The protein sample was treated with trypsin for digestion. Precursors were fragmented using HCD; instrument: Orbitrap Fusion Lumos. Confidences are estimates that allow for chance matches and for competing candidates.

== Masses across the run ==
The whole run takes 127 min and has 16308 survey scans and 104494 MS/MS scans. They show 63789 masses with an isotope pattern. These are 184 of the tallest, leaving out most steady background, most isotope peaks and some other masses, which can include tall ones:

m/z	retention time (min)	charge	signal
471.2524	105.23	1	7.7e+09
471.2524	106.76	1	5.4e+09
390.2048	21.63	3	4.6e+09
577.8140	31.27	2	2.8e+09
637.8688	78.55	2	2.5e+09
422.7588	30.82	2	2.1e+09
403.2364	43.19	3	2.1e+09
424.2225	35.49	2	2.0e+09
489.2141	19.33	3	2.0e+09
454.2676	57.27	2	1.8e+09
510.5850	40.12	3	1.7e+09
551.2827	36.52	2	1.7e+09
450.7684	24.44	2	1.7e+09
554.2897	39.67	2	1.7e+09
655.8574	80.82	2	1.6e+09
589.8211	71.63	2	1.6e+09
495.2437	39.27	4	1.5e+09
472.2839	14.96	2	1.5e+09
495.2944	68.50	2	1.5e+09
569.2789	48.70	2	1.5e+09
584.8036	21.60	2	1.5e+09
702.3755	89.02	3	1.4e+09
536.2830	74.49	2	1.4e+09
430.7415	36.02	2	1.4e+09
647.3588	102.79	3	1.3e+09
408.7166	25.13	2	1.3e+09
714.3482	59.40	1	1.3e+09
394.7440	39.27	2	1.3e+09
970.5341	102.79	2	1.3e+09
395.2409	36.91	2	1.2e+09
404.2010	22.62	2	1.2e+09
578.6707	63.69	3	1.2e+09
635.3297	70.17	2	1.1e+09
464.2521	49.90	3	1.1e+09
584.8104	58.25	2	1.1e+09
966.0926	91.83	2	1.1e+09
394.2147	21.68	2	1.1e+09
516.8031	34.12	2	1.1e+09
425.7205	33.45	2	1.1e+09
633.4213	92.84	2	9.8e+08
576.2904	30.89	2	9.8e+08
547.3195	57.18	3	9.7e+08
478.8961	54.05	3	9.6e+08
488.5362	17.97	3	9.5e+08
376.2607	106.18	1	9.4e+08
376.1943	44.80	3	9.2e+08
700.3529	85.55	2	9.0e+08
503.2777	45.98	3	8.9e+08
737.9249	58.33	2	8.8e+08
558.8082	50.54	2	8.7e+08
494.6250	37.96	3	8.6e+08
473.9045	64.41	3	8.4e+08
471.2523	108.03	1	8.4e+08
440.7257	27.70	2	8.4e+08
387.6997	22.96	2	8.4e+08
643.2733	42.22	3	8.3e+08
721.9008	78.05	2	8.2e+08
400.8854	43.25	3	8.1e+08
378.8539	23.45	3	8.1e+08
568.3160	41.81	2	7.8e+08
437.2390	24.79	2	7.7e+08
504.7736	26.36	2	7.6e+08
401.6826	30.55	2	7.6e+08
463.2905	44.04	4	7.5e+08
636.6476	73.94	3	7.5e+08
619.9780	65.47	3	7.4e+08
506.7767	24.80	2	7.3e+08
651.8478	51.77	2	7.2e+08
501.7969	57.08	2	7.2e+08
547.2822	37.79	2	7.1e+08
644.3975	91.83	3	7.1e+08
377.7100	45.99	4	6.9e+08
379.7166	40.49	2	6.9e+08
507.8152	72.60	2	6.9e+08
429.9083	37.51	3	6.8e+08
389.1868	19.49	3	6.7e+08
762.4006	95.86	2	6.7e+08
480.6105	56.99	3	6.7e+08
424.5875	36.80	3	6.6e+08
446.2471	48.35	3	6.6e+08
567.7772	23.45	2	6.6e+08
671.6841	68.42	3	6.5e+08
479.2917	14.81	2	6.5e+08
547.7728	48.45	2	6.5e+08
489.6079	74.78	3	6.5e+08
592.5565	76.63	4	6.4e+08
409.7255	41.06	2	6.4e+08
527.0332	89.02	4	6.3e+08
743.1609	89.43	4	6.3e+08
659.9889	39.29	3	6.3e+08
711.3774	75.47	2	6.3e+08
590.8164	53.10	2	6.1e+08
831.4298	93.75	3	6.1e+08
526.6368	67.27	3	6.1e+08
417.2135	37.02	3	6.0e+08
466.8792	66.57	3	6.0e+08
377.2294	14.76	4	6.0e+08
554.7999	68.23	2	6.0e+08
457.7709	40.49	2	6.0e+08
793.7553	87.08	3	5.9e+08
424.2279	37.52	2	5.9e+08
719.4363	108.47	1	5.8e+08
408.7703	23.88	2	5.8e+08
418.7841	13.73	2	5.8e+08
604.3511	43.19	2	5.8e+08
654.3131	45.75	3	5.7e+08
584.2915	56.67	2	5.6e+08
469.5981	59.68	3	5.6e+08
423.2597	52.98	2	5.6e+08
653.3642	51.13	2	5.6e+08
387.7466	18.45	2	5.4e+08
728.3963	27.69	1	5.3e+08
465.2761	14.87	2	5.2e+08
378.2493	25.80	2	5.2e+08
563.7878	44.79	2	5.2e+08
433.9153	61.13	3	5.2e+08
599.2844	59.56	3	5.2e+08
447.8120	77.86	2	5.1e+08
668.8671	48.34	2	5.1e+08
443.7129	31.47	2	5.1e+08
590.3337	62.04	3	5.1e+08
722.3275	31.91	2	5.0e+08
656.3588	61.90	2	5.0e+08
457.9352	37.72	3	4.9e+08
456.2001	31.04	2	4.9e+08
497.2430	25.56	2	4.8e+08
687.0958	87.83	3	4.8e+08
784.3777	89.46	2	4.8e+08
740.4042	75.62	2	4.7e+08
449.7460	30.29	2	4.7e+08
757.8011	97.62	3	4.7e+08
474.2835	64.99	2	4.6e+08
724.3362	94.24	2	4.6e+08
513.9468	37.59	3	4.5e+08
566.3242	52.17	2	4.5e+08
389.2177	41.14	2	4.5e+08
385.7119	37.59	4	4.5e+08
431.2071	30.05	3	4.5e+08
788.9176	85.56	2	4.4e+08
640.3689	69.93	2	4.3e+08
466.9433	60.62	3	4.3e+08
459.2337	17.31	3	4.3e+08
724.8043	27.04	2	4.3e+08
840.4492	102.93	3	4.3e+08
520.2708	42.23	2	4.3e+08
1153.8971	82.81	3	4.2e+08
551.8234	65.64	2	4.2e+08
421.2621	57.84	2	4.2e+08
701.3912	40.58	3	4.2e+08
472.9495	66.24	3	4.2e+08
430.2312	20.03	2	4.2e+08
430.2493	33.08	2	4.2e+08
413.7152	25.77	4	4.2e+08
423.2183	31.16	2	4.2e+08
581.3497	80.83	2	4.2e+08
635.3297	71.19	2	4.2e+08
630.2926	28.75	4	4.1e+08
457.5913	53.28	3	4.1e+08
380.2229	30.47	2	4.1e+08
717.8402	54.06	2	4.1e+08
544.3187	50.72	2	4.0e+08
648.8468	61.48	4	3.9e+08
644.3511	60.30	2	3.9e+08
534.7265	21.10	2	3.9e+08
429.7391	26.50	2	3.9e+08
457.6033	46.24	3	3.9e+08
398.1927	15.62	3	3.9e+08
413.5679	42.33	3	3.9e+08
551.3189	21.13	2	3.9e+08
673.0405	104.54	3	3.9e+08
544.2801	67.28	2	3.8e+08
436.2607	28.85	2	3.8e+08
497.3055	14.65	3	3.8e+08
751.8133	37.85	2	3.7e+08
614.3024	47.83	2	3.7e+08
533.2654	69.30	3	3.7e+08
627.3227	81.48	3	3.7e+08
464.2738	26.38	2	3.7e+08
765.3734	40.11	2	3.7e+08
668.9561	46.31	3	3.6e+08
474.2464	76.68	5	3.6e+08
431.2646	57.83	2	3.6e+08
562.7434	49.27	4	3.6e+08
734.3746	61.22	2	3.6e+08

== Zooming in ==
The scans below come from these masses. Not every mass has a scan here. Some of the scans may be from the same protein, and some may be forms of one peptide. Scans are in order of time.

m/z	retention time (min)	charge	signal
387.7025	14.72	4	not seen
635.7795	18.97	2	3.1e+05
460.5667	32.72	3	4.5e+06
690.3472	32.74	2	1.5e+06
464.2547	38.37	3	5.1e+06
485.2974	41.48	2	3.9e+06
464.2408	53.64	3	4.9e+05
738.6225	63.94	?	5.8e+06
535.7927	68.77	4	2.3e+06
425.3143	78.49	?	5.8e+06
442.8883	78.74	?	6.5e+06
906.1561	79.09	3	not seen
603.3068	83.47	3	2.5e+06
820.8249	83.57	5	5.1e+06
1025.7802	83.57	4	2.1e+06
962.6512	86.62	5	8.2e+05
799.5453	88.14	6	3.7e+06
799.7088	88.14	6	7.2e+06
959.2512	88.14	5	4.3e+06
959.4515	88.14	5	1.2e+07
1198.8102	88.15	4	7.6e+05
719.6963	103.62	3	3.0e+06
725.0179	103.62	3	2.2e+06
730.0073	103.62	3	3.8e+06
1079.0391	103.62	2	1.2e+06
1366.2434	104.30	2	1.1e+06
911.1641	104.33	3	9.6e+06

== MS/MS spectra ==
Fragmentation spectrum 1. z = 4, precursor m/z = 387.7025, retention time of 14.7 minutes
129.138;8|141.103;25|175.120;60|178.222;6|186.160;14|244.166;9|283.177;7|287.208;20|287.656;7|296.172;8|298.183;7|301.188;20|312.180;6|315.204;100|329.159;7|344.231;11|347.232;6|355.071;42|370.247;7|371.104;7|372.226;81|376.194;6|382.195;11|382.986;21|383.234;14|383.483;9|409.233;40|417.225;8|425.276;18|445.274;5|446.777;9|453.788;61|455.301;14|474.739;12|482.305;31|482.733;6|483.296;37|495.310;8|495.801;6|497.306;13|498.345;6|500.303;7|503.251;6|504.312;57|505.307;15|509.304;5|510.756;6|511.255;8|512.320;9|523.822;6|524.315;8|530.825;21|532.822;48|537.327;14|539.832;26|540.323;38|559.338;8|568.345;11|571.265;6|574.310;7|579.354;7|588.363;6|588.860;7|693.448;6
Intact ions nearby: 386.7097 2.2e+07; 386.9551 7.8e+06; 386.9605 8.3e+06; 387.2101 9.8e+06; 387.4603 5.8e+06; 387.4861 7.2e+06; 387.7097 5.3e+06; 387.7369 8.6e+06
Peak assignments:
175.120 → y1
409.233 → y3
312.180 → y5^2+
Candidates:
1. KPAGPEEESTLHPR	toss-up, 45%

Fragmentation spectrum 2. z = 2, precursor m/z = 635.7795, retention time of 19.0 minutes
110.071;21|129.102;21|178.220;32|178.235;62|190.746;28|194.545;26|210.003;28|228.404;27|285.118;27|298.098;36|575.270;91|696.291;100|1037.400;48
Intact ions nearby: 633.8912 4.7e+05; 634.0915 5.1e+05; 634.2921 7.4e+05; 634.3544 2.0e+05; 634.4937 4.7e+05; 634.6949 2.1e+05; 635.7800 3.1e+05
Peak assignments:
575.270 → y5
298.098 → b2
696.291 → b6
1037.400 → b9
129.102 → y1-H2O
110.071 → imm(H)
Candidates:
1. HC[Carbamidomethyl]NNGIPEDSK	very likely, 90%

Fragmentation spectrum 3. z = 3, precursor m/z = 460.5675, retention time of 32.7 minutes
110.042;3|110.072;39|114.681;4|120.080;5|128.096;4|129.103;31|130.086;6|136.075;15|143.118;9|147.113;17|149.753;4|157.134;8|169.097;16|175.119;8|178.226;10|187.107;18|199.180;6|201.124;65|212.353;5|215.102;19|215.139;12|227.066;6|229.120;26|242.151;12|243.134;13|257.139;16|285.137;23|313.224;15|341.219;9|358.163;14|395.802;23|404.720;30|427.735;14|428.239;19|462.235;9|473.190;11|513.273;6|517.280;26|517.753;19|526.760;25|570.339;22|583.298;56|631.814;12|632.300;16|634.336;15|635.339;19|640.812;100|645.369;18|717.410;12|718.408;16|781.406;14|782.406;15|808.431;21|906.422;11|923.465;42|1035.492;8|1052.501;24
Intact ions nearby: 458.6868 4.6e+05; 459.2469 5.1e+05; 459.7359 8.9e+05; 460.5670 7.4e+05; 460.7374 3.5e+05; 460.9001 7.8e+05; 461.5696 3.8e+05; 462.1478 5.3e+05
Peak assignments:
147.113 → y1
517.280 → y4
645.369 → y5
808.431 → y6
404.720 → y6^2+
923.465 → y7
462.235 → y7^2+
1052.501 → y8
526.760 → y8^2+
583.298 → y9^2+
640.812 → y10^2+
215.102 → b2
129.103 → y1-H2O
130.086 → y1-NH3
906.422 → y7-NH3
1035.492 → y8-NH3
517.753 → y8-H2O^2+
631.814 → y10-H2O^2+
632.300 → y10-NH3^2+
187.107 → a2
201.124 → internal-DL-CO
215.139 → internal-LE-CO
229.120 → internal-DL
243.134 → internal-LE
358.163 → internal-DLE
473.190 → internal-DLED
136.075 → imm(Y)
Candidates:
1. VDLEDYKNQQK	near certain, 99%

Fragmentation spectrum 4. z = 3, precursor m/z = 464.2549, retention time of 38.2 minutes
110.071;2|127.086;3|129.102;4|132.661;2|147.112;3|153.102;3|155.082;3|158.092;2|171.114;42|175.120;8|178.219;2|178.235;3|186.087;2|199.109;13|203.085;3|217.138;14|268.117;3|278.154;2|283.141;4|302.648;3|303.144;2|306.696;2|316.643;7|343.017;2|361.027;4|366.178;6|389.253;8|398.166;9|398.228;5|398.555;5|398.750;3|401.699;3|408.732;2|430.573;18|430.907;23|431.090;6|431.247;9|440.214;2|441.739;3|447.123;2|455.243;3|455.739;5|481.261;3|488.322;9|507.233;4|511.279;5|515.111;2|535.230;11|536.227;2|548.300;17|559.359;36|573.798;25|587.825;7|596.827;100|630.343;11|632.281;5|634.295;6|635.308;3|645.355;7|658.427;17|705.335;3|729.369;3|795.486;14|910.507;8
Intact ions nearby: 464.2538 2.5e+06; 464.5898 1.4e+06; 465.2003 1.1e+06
Peak assignments:
175.120 → y1
389.253 → y3
488.322 → y4
559.359 → y5
658.427 → y6
795.486 → y7
910.507 → y8
548.300 → y10^2+
596.827 → y11^2+
645.355 → y12^2+
430.573 → y12^3+
199.109 → b2
158.092 → y1-NH3
511.279 → y9-NH3^2+
587.825 → y11-H2O^2+
278.154 → b3-H2O
171.114 → a2
127.086 → internal-PG-CO
155.082 → internal-PG
186.087 → internal-GQ
283.141 → internal-PGQ
398.166 → internal-PGQD
535.230 → internal-PGQDH
632.281 → internal-PPGQDH
634.295 → internal-PGQDHV
110.071 → imm(H)
430.907 → y12^3+ M+1
Candidates:
1. TPPGQDHVAVTIR	near certain, 99%

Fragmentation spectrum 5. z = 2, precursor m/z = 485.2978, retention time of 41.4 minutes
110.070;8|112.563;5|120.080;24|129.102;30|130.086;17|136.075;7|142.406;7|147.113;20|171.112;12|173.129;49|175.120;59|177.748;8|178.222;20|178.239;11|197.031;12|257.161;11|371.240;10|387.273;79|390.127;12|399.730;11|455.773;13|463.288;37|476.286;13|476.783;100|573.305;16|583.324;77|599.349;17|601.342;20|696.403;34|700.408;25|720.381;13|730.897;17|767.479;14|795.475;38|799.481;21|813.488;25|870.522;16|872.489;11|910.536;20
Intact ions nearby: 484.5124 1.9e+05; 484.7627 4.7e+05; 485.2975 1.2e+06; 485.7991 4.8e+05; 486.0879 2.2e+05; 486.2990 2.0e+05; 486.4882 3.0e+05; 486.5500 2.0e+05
Peak assignments:
175.120 → y1
387.273 → y3
599.349 → y5
700.408 → y6
813.488 → y7
371.240 → b3
583.324 → b5
696.403 → b6
795.475 → b7
257.161 → y2-NH3
767.479 → a7
476.286 → precursor-H2O^2+
476.783 → precursor-NH3^2+
Candidates:
1. RLTPDLVR	near certain, 99%

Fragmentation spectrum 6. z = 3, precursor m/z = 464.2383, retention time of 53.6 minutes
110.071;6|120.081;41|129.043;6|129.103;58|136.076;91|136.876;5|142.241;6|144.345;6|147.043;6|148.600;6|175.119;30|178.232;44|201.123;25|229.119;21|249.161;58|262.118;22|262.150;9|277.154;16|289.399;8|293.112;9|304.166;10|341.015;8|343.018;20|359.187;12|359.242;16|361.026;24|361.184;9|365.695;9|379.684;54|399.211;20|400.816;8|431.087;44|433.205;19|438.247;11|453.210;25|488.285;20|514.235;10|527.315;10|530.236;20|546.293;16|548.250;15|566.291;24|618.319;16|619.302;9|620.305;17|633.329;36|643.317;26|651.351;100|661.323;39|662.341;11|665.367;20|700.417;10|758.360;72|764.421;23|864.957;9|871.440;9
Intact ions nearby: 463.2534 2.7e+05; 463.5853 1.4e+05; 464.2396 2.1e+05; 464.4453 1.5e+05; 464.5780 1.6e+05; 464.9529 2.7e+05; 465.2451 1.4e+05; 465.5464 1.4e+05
Peak assignments:
175.119 → y1
304.166 → y2
433.205 → y3
546.293 → y4
633.329 → y5
365.695 → y6^2+
548.250 → b4
661.323 → b5
530.236 → b4-H2O
643.317 → b5-H2O
120.081 → imm(F)
Candidates:
1. EFRDLPSIEER	near certain, 99%

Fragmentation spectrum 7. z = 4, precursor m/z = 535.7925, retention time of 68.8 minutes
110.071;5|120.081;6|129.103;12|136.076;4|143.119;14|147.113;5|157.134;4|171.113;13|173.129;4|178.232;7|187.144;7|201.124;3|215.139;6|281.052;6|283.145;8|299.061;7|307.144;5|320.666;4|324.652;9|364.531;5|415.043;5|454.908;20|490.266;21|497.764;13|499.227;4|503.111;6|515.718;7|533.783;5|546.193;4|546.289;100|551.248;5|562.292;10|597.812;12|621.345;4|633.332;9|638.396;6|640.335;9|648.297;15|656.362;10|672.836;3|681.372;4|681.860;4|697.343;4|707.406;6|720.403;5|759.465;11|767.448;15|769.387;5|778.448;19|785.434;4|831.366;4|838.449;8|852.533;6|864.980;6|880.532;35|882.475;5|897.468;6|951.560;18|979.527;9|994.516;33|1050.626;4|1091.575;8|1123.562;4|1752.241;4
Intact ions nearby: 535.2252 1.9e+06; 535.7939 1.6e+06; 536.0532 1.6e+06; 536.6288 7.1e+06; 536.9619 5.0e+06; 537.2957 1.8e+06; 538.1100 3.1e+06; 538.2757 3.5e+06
Peak assignments:
147.113 → y1
640.335 → y6
769.387 → y7
882.475 → y8
979.527 → y9
490.266 → y9^2+
533.783 → y10^2+
1123.562 → y11
562.292 → y11^2+
597.812 → y12^2+
633.332 → y13^2+
681.860 → y14^2+
454.908 → y14^3+
838.449 → y17^2+
215.139 → b2
707.406 → b6
778.448 → b7
129.103 → y1-H2O
187.144 → a2
110.071 → imm(H)
Candidates:
1. TLLHLEAPAAGSPLEHAGLDK	near certain, 99%

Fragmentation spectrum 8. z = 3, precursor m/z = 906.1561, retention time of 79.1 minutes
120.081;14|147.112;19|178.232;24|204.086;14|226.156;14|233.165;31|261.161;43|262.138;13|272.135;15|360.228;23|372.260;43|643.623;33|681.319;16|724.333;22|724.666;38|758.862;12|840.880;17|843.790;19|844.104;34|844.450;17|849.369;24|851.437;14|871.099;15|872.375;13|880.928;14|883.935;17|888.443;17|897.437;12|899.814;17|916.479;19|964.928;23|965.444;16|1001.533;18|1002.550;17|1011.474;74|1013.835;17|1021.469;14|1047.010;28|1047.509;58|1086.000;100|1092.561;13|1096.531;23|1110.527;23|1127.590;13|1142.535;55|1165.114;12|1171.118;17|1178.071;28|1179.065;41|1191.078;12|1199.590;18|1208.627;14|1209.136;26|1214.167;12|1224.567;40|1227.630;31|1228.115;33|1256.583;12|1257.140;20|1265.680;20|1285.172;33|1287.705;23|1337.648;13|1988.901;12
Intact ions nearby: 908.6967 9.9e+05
Peak assignments:
147.112 → y1
262.138 → y2
1287.705 → y11
1165.114 → y20^2+
1208.627 → y21^2+
1127.590 → b20^2+
1171.118 → b21^2+
1227.630 → b22^2+
1285.172 → b23^2+
899.814 → precursor-H2O^3+
120.081 → imm(F)
1209.136 → y21^2+ M+1
Candidates:
1. SVISFVC[Carbamidomethyl]RPEVGPTNRPMLISLDK at M+1	toss-up, 45%

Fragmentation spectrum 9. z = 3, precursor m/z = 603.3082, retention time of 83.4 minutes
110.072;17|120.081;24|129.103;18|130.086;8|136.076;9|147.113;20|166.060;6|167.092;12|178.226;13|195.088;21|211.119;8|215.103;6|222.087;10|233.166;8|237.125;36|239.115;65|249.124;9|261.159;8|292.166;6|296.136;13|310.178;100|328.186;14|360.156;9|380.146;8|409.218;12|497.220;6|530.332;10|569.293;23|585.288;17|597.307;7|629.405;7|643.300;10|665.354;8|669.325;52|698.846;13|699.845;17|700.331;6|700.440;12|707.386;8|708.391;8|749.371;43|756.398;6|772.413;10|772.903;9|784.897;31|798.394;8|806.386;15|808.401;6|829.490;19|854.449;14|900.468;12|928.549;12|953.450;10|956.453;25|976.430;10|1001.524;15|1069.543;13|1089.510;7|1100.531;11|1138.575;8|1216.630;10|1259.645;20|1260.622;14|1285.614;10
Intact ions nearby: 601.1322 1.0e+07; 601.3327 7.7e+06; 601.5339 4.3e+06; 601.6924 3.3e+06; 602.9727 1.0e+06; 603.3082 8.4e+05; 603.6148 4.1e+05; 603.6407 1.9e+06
Peak assignments:
147.113 → y1
798.394 → y7
956.453 → y9
1069.543 → y10
1216.630 → y11
665.354 → y12^2+
772.413 → y14^2+
380.146 → b3
129.103 → y1-H2O
130.086 → y1-NH3
237.125 → a2
597.307 → precursor-H2O^3+
328.186 → internal-DVL
110.072 → imm(H)
120.081 → imm(F)
136.076 → imm(Y)
Candidates:
1. TYDVLFLGTGDGWVHK	near certain, 98%
Probably mixed in: THGLLGQFFHPFDYK, 3+, precursor 602.97. Ions: b2 239.115, b3 296.136, y2 310.178, y5 669.325, b7 707.386, y6 806.386, y7 953.450, b9 1001.524, y8 1100.531, y10 1285.614

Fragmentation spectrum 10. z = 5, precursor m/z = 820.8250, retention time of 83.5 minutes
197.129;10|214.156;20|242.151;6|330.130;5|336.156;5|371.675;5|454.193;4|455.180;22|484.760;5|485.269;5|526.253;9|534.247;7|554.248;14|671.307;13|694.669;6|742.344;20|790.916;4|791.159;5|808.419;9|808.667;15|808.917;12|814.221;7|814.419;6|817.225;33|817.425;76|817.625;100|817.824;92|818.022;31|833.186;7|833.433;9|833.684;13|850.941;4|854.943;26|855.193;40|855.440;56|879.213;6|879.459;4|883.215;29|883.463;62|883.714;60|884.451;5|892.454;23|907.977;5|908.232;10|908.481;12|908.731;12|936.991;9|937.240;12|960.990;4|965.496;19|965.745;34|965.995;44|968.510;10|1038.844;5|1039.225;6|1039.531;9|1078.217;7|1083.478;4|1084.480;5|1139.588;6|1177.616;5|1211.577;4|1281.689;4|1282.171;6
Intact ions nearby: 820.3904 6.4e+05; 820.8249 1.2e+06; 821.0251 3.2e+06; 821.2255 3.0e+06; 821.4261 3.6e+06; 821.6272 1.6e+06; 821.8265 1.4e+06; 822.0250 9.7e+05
Peak assignments:
534.247 → y4
671.307 → y5
336.156 → y5^2+
742.344 → y6
371.675 → y6^2+
968.510 → y8
484.760 → y8^2+
892.454 → y15^2+
960.990 → y16^2+
1139.588 → y30^3+
242.151 → b2
454.193 → b4-H2O
455.180 → b4-NH3
554.248 → b5-NH3
214.156 → a2
817.225 → precursor-H2O^5+
817.425 → precursor-NH3^5+
330.130 → internal-DDV
817.625 → precursor-NH3^5+ M+1
817.824 → precursor-NH3^5+ M+2
818.022 → precursor-NH3^5+ M+3
Candidates:
1. QIDDVLSVASVRPAVLQVEC[Carbamidomethyl]HPYLAQNELIAHC[Carbamidomethyl]QAR	very likely, 90%

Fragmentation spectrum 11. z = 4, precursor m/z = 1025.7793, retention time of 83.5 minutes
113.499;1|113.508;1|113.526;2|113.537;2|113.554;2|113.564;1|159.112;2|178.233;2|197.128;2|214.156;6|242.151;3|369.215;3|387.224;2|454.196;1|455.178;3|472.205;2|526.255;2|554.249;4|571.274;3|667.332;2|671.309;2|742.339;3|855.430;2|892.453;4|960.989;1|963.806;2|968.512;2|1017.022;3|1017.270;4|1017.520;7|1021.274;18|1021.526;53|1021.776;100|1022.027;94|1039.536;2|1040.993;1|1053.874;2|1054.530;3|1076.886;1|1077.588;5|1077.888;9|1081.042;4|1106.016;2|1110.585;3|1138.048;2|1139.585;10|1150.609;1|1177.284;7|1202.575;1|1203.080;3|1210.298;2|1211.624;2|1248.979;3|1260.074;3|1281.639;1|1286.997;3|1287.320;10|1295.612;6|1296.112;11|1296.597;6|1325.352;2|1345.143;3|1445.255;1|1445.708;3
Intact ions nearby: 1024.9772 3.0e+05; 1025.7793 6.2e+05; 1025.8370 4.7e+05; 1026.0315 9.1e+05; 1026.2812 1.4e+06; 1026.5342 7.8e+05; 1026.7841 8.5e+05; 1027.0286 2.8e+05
The same neutral mass as scan 10, in a different charge state and at about the same time. The peaks in common include that scan's b2, y5, y6, y8, y15^2+, y16^2+ and y30^3+.
Peak assignments:
671.309 → y5
742.339 → y6
855.430 → y7
968.512 → y8
892.453 → y15^2+
960.989 → y16^2+
1040.993 → y17^2+
1053.874 → y27^3+
1110.585 → y29^3+
1139.585 → y30^3+
1177.284 → y31^3+
1210.298 → y32^3+
1286.997 → y34^3+
242.151 → b2
472.205 → b4
571.274 → b5
1445.255 → b26^2+
454.196 → b4-H2O
455.178 → b4-NH3
554.249 → b5-NH3
667.332 → b6-NH3
214.156 → a2
1021.274 → precursor-H2O^4+
1021.526 → precursor-NH3^4+
1021.776 → precursor-NH3^4+ M+1
1022.027 → precursor-NH3^4+ M+2
1287.320 → y34^3+ M+1
Candidates:
1. QIDDVLSVASVRPAVLQVEC[Carbamidomethyl]HPYLAQNELIAHC[Carbamidomethyl]QAR	very likely, 90%

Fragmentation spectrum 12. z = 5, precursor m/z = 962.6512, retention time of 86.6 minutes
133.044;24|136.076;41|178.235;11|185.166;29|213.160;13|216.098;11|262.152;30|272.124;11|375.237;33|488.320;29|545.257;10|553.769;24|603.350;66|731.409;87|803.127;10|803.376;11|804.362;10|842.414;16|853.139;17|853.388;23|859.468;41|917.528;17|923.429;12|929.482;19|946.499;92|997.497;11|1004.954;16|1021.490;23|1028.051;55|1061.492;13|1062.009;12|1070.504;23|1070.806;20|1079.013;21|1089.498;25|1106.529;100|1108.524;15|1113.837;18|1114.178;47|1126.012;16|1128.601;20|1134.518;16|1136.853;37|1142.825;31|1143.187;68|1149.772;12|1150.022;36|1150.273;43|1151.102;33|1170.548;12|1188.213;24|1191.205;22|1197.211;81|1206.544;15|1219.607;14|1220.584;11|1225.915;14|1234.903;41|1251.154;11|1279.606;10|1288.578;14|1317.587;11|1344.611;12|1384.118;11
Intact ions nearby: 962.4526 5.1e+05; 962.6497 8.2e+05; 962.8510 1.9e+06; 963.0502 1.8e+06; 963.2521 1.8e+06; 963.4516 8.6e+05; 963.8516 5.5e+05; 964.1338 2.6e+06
Peak assignments:
262.152 → y2
375.237 → y3
488.320 → y4
603.350 → y5
731.409 → y6
859.468 → y7
946.499 → y8
1106.529 → y9
553.769 → y9^2+
1219.607 → y10
1021.490 → y17^2+
1079.013 → y18^2+
1279.606 → y21^2+
853.388 → y21^3+
213.160 → b2
1004.954 → b17^2+
1061.492 → b18^2+
1126.012 → b19^2+
804.362 → b20^3+
1384.118 → b23^2+
1113.837 → b28^3+
1197.211 → b30^3+
1234.903 → b31^3+
929.482 → y8-NH3
1089.498 → y9-NH3
545.257 → y9-NH3^2+
1070.504 → y18-NH3^2+
1134.518 → y19-NH3^2+
1317.587 → b22-H2O^2+
185.166 → a2
216.098 → internal-SQ
133.044 → imm(C(cam))
136.076 → imm(Y)
1114.178 → b28^3+ M+1
Candidates:
1. LVM[Oxidation]DVAHIHEEC[Carbamidomethyl]C[Carbamidomethyl]KGNVLEC[Carbamidomethyl]LQDGERVMSYIC[Carbamidomethyl]SQQDILSR at M+1	very likely, 85%

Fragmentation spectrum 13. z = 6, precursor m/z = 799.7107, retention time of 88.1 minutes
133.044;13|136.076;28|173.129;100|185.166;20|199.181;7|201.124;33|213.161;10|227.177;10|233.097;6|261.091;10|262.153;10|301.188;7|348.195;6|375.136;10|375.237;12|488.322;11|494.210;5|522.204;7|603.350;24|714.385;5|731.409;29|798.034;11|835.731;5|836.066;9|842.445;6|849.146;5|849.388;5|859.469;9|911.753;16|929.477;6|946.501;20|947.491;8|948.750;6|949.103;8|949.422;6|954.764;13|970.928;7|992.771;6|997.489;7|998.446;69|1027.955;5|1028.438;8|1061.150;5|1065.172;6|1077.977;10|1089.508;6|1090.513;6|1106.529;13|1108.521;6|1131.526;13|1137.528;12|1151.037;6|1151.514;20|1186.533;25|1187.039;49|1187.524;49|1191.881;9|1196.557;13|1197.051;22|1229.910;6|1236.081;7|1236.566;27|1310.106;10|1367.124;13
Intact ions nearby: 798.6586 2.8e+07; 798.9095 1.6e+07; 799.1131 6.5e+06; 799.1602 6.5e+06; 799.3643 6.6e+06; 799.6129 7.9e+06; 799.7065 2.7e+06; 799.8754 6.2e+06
Peak assignments:
262.153 → y2
375.237 → y3
488.322 → y4
603.350 → y5
731.409 → y6
859.469 → y7
946.501 → y8
1106.529 → y9
213.161 → b2
1108.521 → b28^3+
1137.528 → b29^3+
1191.881 → b30^3+
714.385 → y6-NH3
842.445 → y7-NH3
929.477 → y8-NH3
1089.508 → y9-NH3
1310.106 → b22-NH3^2+
1367.124 → b23-H2O^2+
185.166 → a2
133.044 → imm(C(cam))
136.076 → imm(Y)
1090.513 → y9-NH3 M+1
Candidates:
1. LVMDVAHIHEEC[Carbamidomethyl]C[Carbamidomethyl]KGNVLEC[Carbamidomethyl]LQDGERVMSYIC[Carbamidomethyl]SQQDILSR at M+1	very likely, 85%

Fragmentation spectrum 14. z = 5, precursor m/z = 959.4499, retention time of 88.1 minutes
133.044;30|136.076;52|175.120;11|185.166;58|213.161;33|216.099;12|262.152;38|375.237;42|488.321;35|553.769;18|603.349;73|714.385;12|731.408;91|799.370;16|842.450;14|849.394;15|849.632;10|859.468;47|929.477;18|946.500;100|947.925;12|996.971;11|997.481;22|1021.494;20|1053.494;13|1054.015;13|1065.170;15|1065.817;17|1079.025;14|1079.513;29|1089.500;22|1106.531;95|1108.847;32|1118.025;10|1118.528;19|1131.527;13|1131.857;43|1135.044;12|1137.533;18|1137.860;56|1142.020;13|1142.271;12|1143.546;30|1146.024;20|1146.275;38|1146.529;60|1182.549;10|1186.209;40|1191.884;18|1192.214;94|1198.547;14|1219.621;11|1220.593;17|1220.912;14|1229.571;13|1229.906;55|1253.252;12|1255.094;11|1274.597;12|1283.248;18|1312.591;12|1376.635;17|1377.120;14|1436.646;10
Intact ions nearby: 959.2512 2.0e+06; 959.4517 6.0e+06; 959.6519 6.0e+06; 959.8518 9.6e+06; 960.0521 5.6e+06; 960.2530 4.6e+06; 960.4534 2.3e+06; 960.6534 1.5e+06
Peak assignments:
175.120 → y1
262.152 → y2
375.237 → y3
488.321 → y4
603.349 → y5
731.408 → y6
859.468 → y7
946.500 → y8
1106.531 → y9
553.769 → y9^2+
1219.621 → y10
1021.494 → y17^2+
213.161 → b2
996.971 → b17^2+
1053.494 → b18^2+
1118.025 → b19^2+
1137.533 → b29^3+
1191.884 → b30^3+
1229.571 → b31^3+
714.385 → y6-NH3
842.450 → y7-NH3
929.477 → y8-NH3
1089.500 → y9-NH3
185.166 → a2
216.099 → internal-SQ
133.044 → imm(C(cam))
136.076 → imm(Y)
997.481 → b17^2+ M+1
1118.528 → b19^2+ M+1
1137.860 → b29^3+ M+1
1192.214 → b30^3+ M+1
1229.906 → b31^3+ M+1
Candidates:
1. LVMDVAHIHEEC[Carbamidomethyl]C[Carbamidomethyl]KGNVLEC[Carbamidomethyl]LQDGERVMSYIC[Carbamidomethyl]SQQDILSR at M+1	toss-up, 50%
2. LVMDVAHIHEEC[Carbamidomethyl]C[Carbamidomethyl]KGN[Deamidated]VLEC[Carbamidomethyl]LQDGERVMSYIC[Carbamidomethyl]SQQDILSR	long shot, 30%
3. LVMDVAHIHEEC[Carbamidomethyl]C[Carbamidomethyl]KGNVLEC[Carbamidomethyl]LQ[Deamidated]DGERVMSYIC[Carbamidomethyl]SQQDILSR	long shot, 10%

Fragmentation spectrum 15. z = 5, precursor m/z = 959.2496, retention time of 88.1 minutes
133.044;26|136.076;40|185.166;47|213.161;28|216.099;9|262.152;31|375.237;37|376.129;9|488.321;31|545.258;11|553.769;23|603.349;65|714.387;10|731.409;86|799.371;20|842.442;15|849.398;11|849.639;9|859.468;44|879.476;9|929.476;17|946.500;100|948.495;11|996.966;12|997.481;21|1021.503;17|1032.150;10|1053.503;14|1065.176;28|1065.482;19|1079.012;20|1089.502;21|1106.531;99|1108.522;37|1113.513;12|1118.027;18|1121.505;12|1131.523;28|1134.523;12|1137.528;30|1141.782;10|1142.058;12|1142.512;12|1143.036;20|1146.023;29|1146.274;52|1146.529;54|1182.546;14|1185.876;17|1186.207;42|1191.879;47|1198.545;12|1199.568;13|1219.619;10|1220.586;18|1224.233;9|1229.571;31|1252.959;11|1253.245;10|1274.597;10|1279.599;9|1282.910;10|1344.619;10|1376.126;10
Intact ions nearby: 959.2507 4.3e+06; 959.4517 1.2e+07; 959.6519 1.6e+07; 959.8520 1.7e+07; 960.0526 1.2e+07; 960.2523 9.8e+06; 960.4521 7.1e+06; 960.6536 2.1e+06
Peak assignments:
262.152 → y2
375.237 → y3
488.321 → y4
603.349 → y5
731.409 → y6
859.468 → y7
946.500 → y8
1106.531 → y9
553.769 → y9^2+
1219.619 → y10
1021.503 → y17^2+
1079.012 → y18^2+
1143.036 → y19^2+
1279.599 → y21^2+
213.161 → b2
879.476 → b8
996.966 → b17^2+
1053.503 → b18^2+
1118.027 → b19^2+
1376.126 → b23^2+
1108.522 → b28^3+
1137.528 → b29^3+
1191.879 → b30^3+
1229.571 → b31^3+
1282.910 → b32^3+
714.387 → y6-NH3
842.442 → y7-NH3
929.476 → y8-NH3
1089.502 → y9-NH3
545.258 → y9-NH3^2+
1134.523 → y19-NH3^2+
185.166 → a2
216.099 → internal-SQ
376.129 → internal-C[Carbamidomethyl]SQ
133.044 → imm(C(cam))
136.076 → imm(Y)
Candidates:
1. LVMDVAHIHEEC[Carbamidomethyl]C[Carbamidomethyl]KGNVLEC[Carbamidomethyl]LQDGERVMSYIC[Carbamidomethyl]SQQDILSR	near certain, 99%

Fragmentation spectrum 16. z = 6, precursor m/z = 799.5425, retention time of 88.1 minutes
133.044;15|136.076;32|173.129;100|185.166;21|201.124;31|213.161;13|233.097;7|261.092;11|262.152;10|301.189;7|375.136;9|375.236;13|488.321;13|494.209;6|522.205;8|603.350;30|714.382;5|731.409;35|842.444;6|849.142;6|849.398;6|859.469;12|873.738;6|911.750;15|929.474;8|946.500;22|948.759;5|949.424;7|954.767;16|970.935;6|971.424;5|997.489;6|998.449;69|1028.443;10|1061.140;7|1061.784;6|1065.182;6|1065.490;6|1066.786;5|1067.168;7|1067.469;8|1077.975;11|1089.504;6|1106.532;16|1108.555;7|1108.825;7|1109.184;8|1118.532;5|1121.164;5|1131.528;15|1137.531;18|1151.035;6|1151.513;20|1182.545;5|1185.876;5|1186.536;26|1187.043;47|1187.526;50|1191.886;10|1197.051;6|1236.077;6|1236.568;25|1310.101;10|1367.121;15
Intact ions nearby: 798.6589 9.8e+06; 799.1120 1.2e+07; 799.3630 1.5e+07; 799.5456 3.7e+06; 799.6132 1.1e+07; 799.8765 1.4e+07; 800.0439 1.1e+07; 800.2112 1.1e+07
Same neutral mass as scan 15, in a different charge state and at about the same time. Shared peaks include scan 15's y2, y3, y4, y5, y6, y7, y8 and y9.
Peak assignments:
262.152 → y2
375.236 → y3
488.321 → y4
603.350 → y5
731.409 → y6
859.469 → y7
946.500 → y8
1106.532 → y9
213.161 → b2
1137.531 → b29^3+
1191.886 → b30^3+
714.382 → y6-NH3
842.444 → y7-NH3
929.474 → y8-NH3
1089.504 → y9-NH3
1310.101 → b22-NH3^2+
1367.121 → b23-H2O^2+
185.166 → a2
133.044 → imm(C(cam))
136.076 → imm(Y)
Candidates:
1. LVMDVAHIHEEC[Carbamidomethyl]C[Carbamidomethyl]KGNVLEC[Carbamidomethyl]LQDGERVMSYIC[Carbamidomethyl]SQQDILSR	very likely, 90%

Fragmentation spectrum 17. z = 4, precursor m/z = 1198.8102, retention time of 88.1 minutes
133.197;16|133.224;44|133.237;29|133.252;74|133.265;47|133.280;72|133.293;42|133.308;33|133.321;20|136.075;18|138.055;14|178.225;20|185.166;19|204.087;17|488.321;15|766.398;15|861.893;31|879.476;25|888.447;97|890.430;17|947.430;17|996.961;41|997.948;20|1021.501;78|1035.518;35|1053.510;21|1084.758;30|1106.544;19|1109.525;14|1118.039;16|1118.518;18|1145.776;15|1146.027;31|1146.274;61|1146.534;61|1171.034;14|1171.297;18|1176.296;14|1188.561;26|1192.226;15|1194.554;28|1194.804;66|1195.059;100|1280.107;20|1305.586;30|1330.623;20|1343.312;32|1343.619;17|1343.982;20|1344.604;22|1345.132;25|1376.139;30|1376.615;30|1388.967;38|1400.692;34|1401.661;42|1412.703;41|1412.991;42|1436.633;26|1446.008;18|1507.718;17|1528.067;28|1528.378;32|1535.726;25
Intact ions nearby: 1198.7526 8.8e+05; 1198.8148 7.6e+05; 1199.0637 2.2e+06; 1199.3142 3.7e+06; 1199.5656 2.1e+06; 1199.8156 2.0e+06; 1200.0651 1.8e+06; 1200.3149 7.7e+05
The same neutral mass as scan 15, at another charge and at about the same time. Recurring here: that scan's b8, b17^2+, b18^2+, b19^2+, b23^2+, y4, y9 and y17^2+.
Peak assignments:
488.321 → y4
1106.544 → y9
1021.501 → y17^2+
1400.692 → y23^2+
1535.726 → y26^2+
1145.776 → y38^4+
766.398 → b7
879.476 → b8
861.893 → b14^2+
947.430 → b16^2+
996.961 → b17^2+
1053.510 → b18^2+
1118.039 → b19^2+
1376.139 → b23^2+
1109.525 → b19-NH3^2+
185.166 → a2
1194.554 → precursor-NH3^4+
136.075 → imm(Y)
1146.027 → y38^4+ M+1
1146.274 → y38^4+ M+2
1146.534 → y38^4+ M+3
1194.804 → precursor-NH3^4+ M+1
1195.059 → precursor-NH3^4+ M+2
Candidates:
1. LVMDVAHIHEEC[Carbamidomethyl]C[Carbamidomethyl]KGNVLEC[Carbamidomethyl]LQDGERVMSYIC[Carbamidomethyl]SQQDILSR	very likely, 90%

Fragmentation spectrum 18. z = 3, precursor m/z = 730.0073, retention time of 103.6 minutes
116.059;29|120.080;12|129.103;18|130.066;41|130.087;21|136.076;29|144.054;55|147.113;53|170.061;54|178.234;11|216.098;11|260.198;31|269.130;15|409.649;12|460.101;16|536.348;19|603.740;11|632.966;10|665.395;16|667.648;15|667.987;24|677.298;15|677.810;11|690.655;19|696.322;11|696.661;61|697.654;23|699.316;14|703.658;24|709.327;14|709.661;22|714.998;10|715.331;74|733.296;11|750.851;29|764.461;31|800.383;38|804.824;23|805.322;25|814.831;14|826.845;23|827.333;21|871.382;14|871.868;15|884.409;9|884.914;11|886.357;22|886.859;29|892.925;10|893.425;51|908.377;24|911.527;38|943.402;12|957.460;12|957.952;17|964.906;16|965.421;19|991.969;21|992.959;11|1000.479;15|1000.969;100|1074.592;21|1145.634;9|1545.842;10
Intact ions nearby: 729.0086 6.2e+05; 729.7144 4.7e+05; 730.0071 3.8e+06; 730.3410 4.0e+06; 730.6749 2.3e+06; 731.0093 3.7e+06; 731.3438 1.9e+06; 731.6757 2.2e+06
Peak assignments: none
Candidates: unknown

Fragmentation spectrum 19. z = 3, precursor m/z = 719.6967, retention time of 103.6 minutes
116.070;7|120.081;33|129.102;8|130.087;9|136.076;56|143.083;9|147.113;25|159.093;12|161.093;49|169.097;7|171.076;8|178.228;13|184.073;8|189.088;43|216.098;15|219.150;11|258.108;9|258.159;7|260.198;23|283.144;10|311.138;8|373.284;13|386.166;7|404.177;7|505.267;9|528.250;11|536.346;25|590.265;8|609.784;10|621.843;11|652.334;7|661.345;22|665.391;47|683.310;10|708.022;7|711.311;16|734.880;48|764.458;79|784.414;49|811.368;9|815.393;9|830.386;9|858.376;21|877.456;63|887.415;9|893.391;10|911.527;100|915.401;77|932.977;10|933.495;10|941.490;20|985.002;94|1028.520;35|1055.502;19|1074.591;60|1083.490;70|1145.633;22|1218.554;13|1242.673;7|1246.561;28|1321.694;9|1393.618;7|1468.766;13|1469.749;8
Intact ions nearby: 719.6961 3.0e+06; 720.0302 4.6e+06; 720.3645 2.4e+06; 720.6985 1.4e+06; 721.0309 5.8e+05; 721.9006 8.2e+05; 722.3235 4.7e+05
Peak assignments: none
Candidates: not identified

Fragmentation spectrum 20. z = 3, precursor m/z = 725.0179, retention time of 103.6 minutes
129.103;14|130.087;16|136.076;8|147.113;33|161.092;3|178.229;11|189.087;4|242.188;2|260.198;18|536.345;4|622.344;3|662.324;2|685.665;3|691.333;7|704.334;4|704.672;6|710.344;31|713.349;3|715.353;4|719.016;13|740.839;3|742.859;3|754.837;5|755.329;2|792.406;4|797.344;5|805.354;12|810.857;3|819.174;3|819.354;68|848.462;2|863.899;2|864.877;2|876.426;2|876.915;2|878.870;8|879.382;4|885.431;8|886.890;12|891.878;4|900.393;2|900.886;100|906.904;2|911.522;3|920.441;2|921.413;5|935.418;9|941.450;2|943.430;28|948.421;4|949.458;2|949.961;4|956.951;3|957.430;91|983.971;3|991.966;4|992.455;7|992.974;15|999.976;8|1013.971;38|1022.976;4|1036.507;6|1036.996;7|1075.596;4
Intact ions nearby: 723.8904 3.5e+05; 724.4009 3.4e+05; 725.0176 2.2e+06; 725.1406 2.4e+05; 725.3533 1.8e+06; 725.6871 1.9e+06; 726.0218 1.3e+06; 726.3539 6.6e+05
Peak assignments:
147.113 → y1
260.198 → y2
536.345 → y4
949.458 → y7
742.859 → y12^2+
792.406 → y13^2+
885.431 → y14^2+
992.974 → y16^2+
662.324 → y16^3+
1036.507 → y17^2+
691.333 → y17^3+
189.087 → b2
129.103 → y1-H2O
130.087 → y1-NH3
242.188 → y2-H2O
876.426 → y14-H2O^2+
876.915 → y14-NH3^2+
983.971 → y16-H2O^2+
819.354 → b7-NH3
161.092 → a2
719.016 → precursor-H2O^3+
136.076 → imm(Y)
Candidates:
1. TSSQWVFGPAYFVEYLIK, carrying a calcium ion in place of two protons (+37.947 Da) at an undetermined site	very likely, 90%

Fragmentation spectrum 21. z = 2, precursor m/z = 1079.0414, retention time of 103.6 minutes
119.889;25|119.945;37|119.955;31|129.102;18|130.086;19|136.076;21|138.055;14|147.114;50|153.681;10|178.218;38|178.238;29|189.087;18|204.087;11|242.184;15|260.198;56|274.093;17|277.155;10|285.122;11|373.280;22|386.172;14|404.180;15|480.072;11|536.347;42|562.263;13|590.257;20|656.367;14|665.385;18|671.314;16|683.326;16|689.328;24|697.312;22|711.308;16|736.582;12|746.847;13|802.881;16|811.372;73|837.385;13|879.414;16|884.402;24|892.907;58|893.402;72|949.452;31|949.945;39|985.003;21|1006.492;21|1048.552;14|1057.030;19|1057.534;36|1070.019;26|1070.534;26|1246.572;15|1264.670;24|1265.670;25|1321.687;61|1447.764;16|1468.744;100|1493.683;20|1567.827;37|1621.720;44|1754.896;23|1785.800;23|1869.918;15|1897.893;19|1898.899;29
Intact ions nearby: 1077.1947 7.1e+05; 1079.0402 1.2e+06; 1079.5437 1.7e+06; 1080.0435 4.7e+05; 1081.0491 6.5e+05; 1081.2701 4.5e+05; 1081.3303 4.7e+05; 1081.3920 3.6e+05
Peak assignments: none
Candidates: unassigned

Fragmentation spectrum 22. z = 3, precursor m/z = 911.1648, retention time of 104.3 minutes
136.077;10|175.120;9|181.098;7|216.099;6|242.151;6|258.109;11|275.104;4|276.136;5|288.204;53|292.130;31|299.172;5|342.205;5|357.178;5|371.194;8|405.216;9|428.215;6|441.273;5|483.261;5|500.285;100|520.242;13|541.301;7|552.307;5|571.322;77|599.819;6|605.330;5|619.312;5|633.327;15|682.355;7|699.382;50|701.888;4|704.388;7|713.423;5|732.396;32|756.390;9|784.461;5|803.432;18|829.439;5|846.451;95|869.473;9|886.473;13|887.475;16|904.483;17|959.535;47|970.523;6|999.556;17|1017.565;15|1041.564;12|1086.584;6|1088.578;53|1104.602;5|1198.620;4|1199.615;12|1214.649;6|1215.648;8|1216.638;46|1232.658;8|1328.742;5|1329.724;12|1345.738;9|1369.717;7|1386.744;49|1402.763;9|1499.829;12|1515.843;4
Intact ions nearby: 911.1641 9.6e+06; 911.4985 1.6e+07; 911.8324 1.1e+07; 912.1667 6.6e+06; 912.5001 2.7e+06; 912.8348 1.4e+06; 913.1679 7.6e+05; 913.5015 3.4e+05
Peak assignments:
175.120 → y1
288.204 → y2
500.285 → y4
571.322 → y5
699.382 → y6
846.451 → y7
959.535 → y8
1088.578 → y9
1216.638 → y10
1329.724 → y11
1386.744 → y12
1499.829 → y13
292.130 → b2
405.216 → b3
520.242 → b4
633.327 → b5
732.396 → b6
803.432 → b7
904.483 → b8
1017.565 → b9
1104.602 → b10
1232.658 → b11
1345.738 → b12
1402.763 → b13
1515.843 → b14
483.261 → y4-NH3
682.355 → y6-NH3
1198.620 → y10-H2O
1199.615 → y10-NH3
599.819 → y10-H2O^2+
1369.717 → y12-NH3
1041.564 → y19-NH3^2+
275.104 → b2-NH3
886.473 → b8-H2O
999.556 → b9-H2O
1086.584 → b10-H2O
1214.649 → b11-H2O
605.330 → a5
216.099 → internal-SQ
242.151 → internal-QL
258.109 → internal-QE
276.136 → internal-FQ
299.172 → internal-QLG
342.205 → internal-LDL
357.178 → internal-QLD
371.194 → internal-LQE
428.215 → internal-GLQE
441.273 → internal-LDLV
136.077 → imm(Y)
1215.648 → b11-H2O M+1
Candidates:
1. YQLDLVATLSQLGLQELFQAPDLR	near certain, 99%

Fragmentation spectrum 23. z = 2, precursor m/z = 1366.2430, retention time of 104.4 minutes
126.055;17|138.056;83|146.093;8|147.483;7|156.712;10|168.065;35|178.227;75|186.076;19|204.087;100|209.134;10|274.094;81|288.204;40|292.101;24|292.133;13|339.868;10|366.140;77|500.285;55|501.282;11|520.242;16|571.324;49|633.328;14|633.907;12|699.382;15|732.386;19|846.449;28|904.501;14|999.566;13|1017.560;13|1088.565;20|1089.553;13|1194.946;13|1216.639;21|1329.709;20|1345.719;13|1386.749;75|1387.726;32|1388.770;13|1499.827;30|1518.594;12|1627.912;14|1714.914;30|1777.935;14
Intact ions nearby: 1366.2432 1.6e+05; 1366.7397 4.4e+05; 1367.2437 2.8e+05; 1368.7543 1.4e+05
Same neutral mass as scan 22, in a different charge state and at about the same time. The peaks in common include scan 22's y5, y6, y7, y9, y10, y11, y12 and y13.
Peak assignments:
288.204 → y2
500.285 → y4
571.324 → y5
699.382 → y6
846.449 → y7
1088.565 → y9
1216.639 → y10
1329.709 → y11
1386.749 → y12
1499.827 → y13
1627.912 → y14
1714.914 → y15
292.133 → b2
520.242 → b4
633.328 → b5
732.386 → b6
1017.560 → b9
1345.719 → b12
999.566 → b9-H2O
Candidates:
1. YQLDLVATLSQLGLQELFQAPDLR	near certain, 99%

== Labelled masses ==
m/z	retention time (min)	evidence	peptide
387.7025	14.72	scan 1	KPAGPEEESTLHPR (only a guess)
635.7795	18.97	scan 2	HC[Carbamidomethyl]NNGIPEDSK
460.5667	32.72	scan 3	VDLEDYKNQQK
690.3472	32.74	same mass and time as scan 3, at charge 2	VDLEDYKNQQK
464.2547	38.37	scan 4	TPPGQDHVAVTIR
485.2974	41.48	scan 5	RLTPDLVR
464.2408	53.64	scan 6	EFRDLPSIEER
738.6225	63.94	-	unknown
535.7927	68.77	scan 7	TLLHLEAPAAGSPLEHAGLDK
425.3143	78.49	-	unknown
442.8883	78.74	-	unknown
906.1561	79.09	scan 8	SVISFVC[Carbamidomethyl]RPEVGPTNRPMLISLDK at M+1 (only a guess)
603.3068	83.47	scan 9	TYDVLFLGTGDGWVHK
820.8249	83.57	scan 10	QIDDVLSVASVRPAVLQVEC[Carbamidomethyl]HPYLAQNELIAHC[Carbamidomethyl]QAR
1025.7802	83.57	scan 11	QIDDVLSVASVRPAVLQVEC[Carbamidomethyl]HPYLAQNELIAHC[Carbamidomethyl]QAR
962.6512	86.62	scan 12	LVM[Oxidation]DVAHIHEEC[Carbamidomethyl]C[Carbamidomethyl]KGNVLEC[Carbamidomethyl]LQDGERVMSYIC[Carbamidomethyl]SQQDILSR at M+1
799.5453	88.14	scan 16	LVMDVAHIHEEC[Carbamidomethyl]C[Carbamidomethyl]KGNVLEC[Carbamidomethyl]LQDGERVMSYIC[Carbamidomethyl]SQQDILSR
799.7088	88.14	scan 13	LVMDVAHIHEEC[Carbamidomethyl]C[Carbamidomethyl]KGNVLEC[Carbamidomethyl]LQDGERVMSYIC[Carbamidomethyl]SQQDILSR at M+1
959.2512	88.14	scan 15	LVMDVAHIHEEC[Carbamidomethyl]C[Carbamidomethyl]KGNVLEC[Carbamidomethyl]LQDGERVMSYIC[Carbamidomethyl]SQQDILSR
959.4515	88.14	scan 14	LVMDVAHIHEEC[Carbamidomethyl]C[Carbamidomethyl]KGNVLEC[Carbamidomethyl]LQDGERVMSYIC[Carbamidomethyl]SQQDILSR at M+1 (modification uncertain)
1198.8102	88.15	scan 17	LVMDVAHIHEEC[Carbamidomethyl]C[Carbamidomethyl]KGNVLEC[Carbamidomethyl]LQDGERVMSYIC[Carbamidomethyl]SQQDILSR
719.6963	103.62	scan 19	unknown
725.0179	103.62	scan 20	TSSQWVFGPAYFVEYLIK with a calcium ion in place of two protons (+37.947 Da); the site is not settled
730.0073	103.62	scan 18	unknown
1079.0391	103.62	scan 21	unknown
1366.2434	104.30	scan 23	YQLDLVATLSQLGLQELFQAPDLR
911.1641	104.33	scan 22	YQLDLVATLSQLGLQELFQAPDLR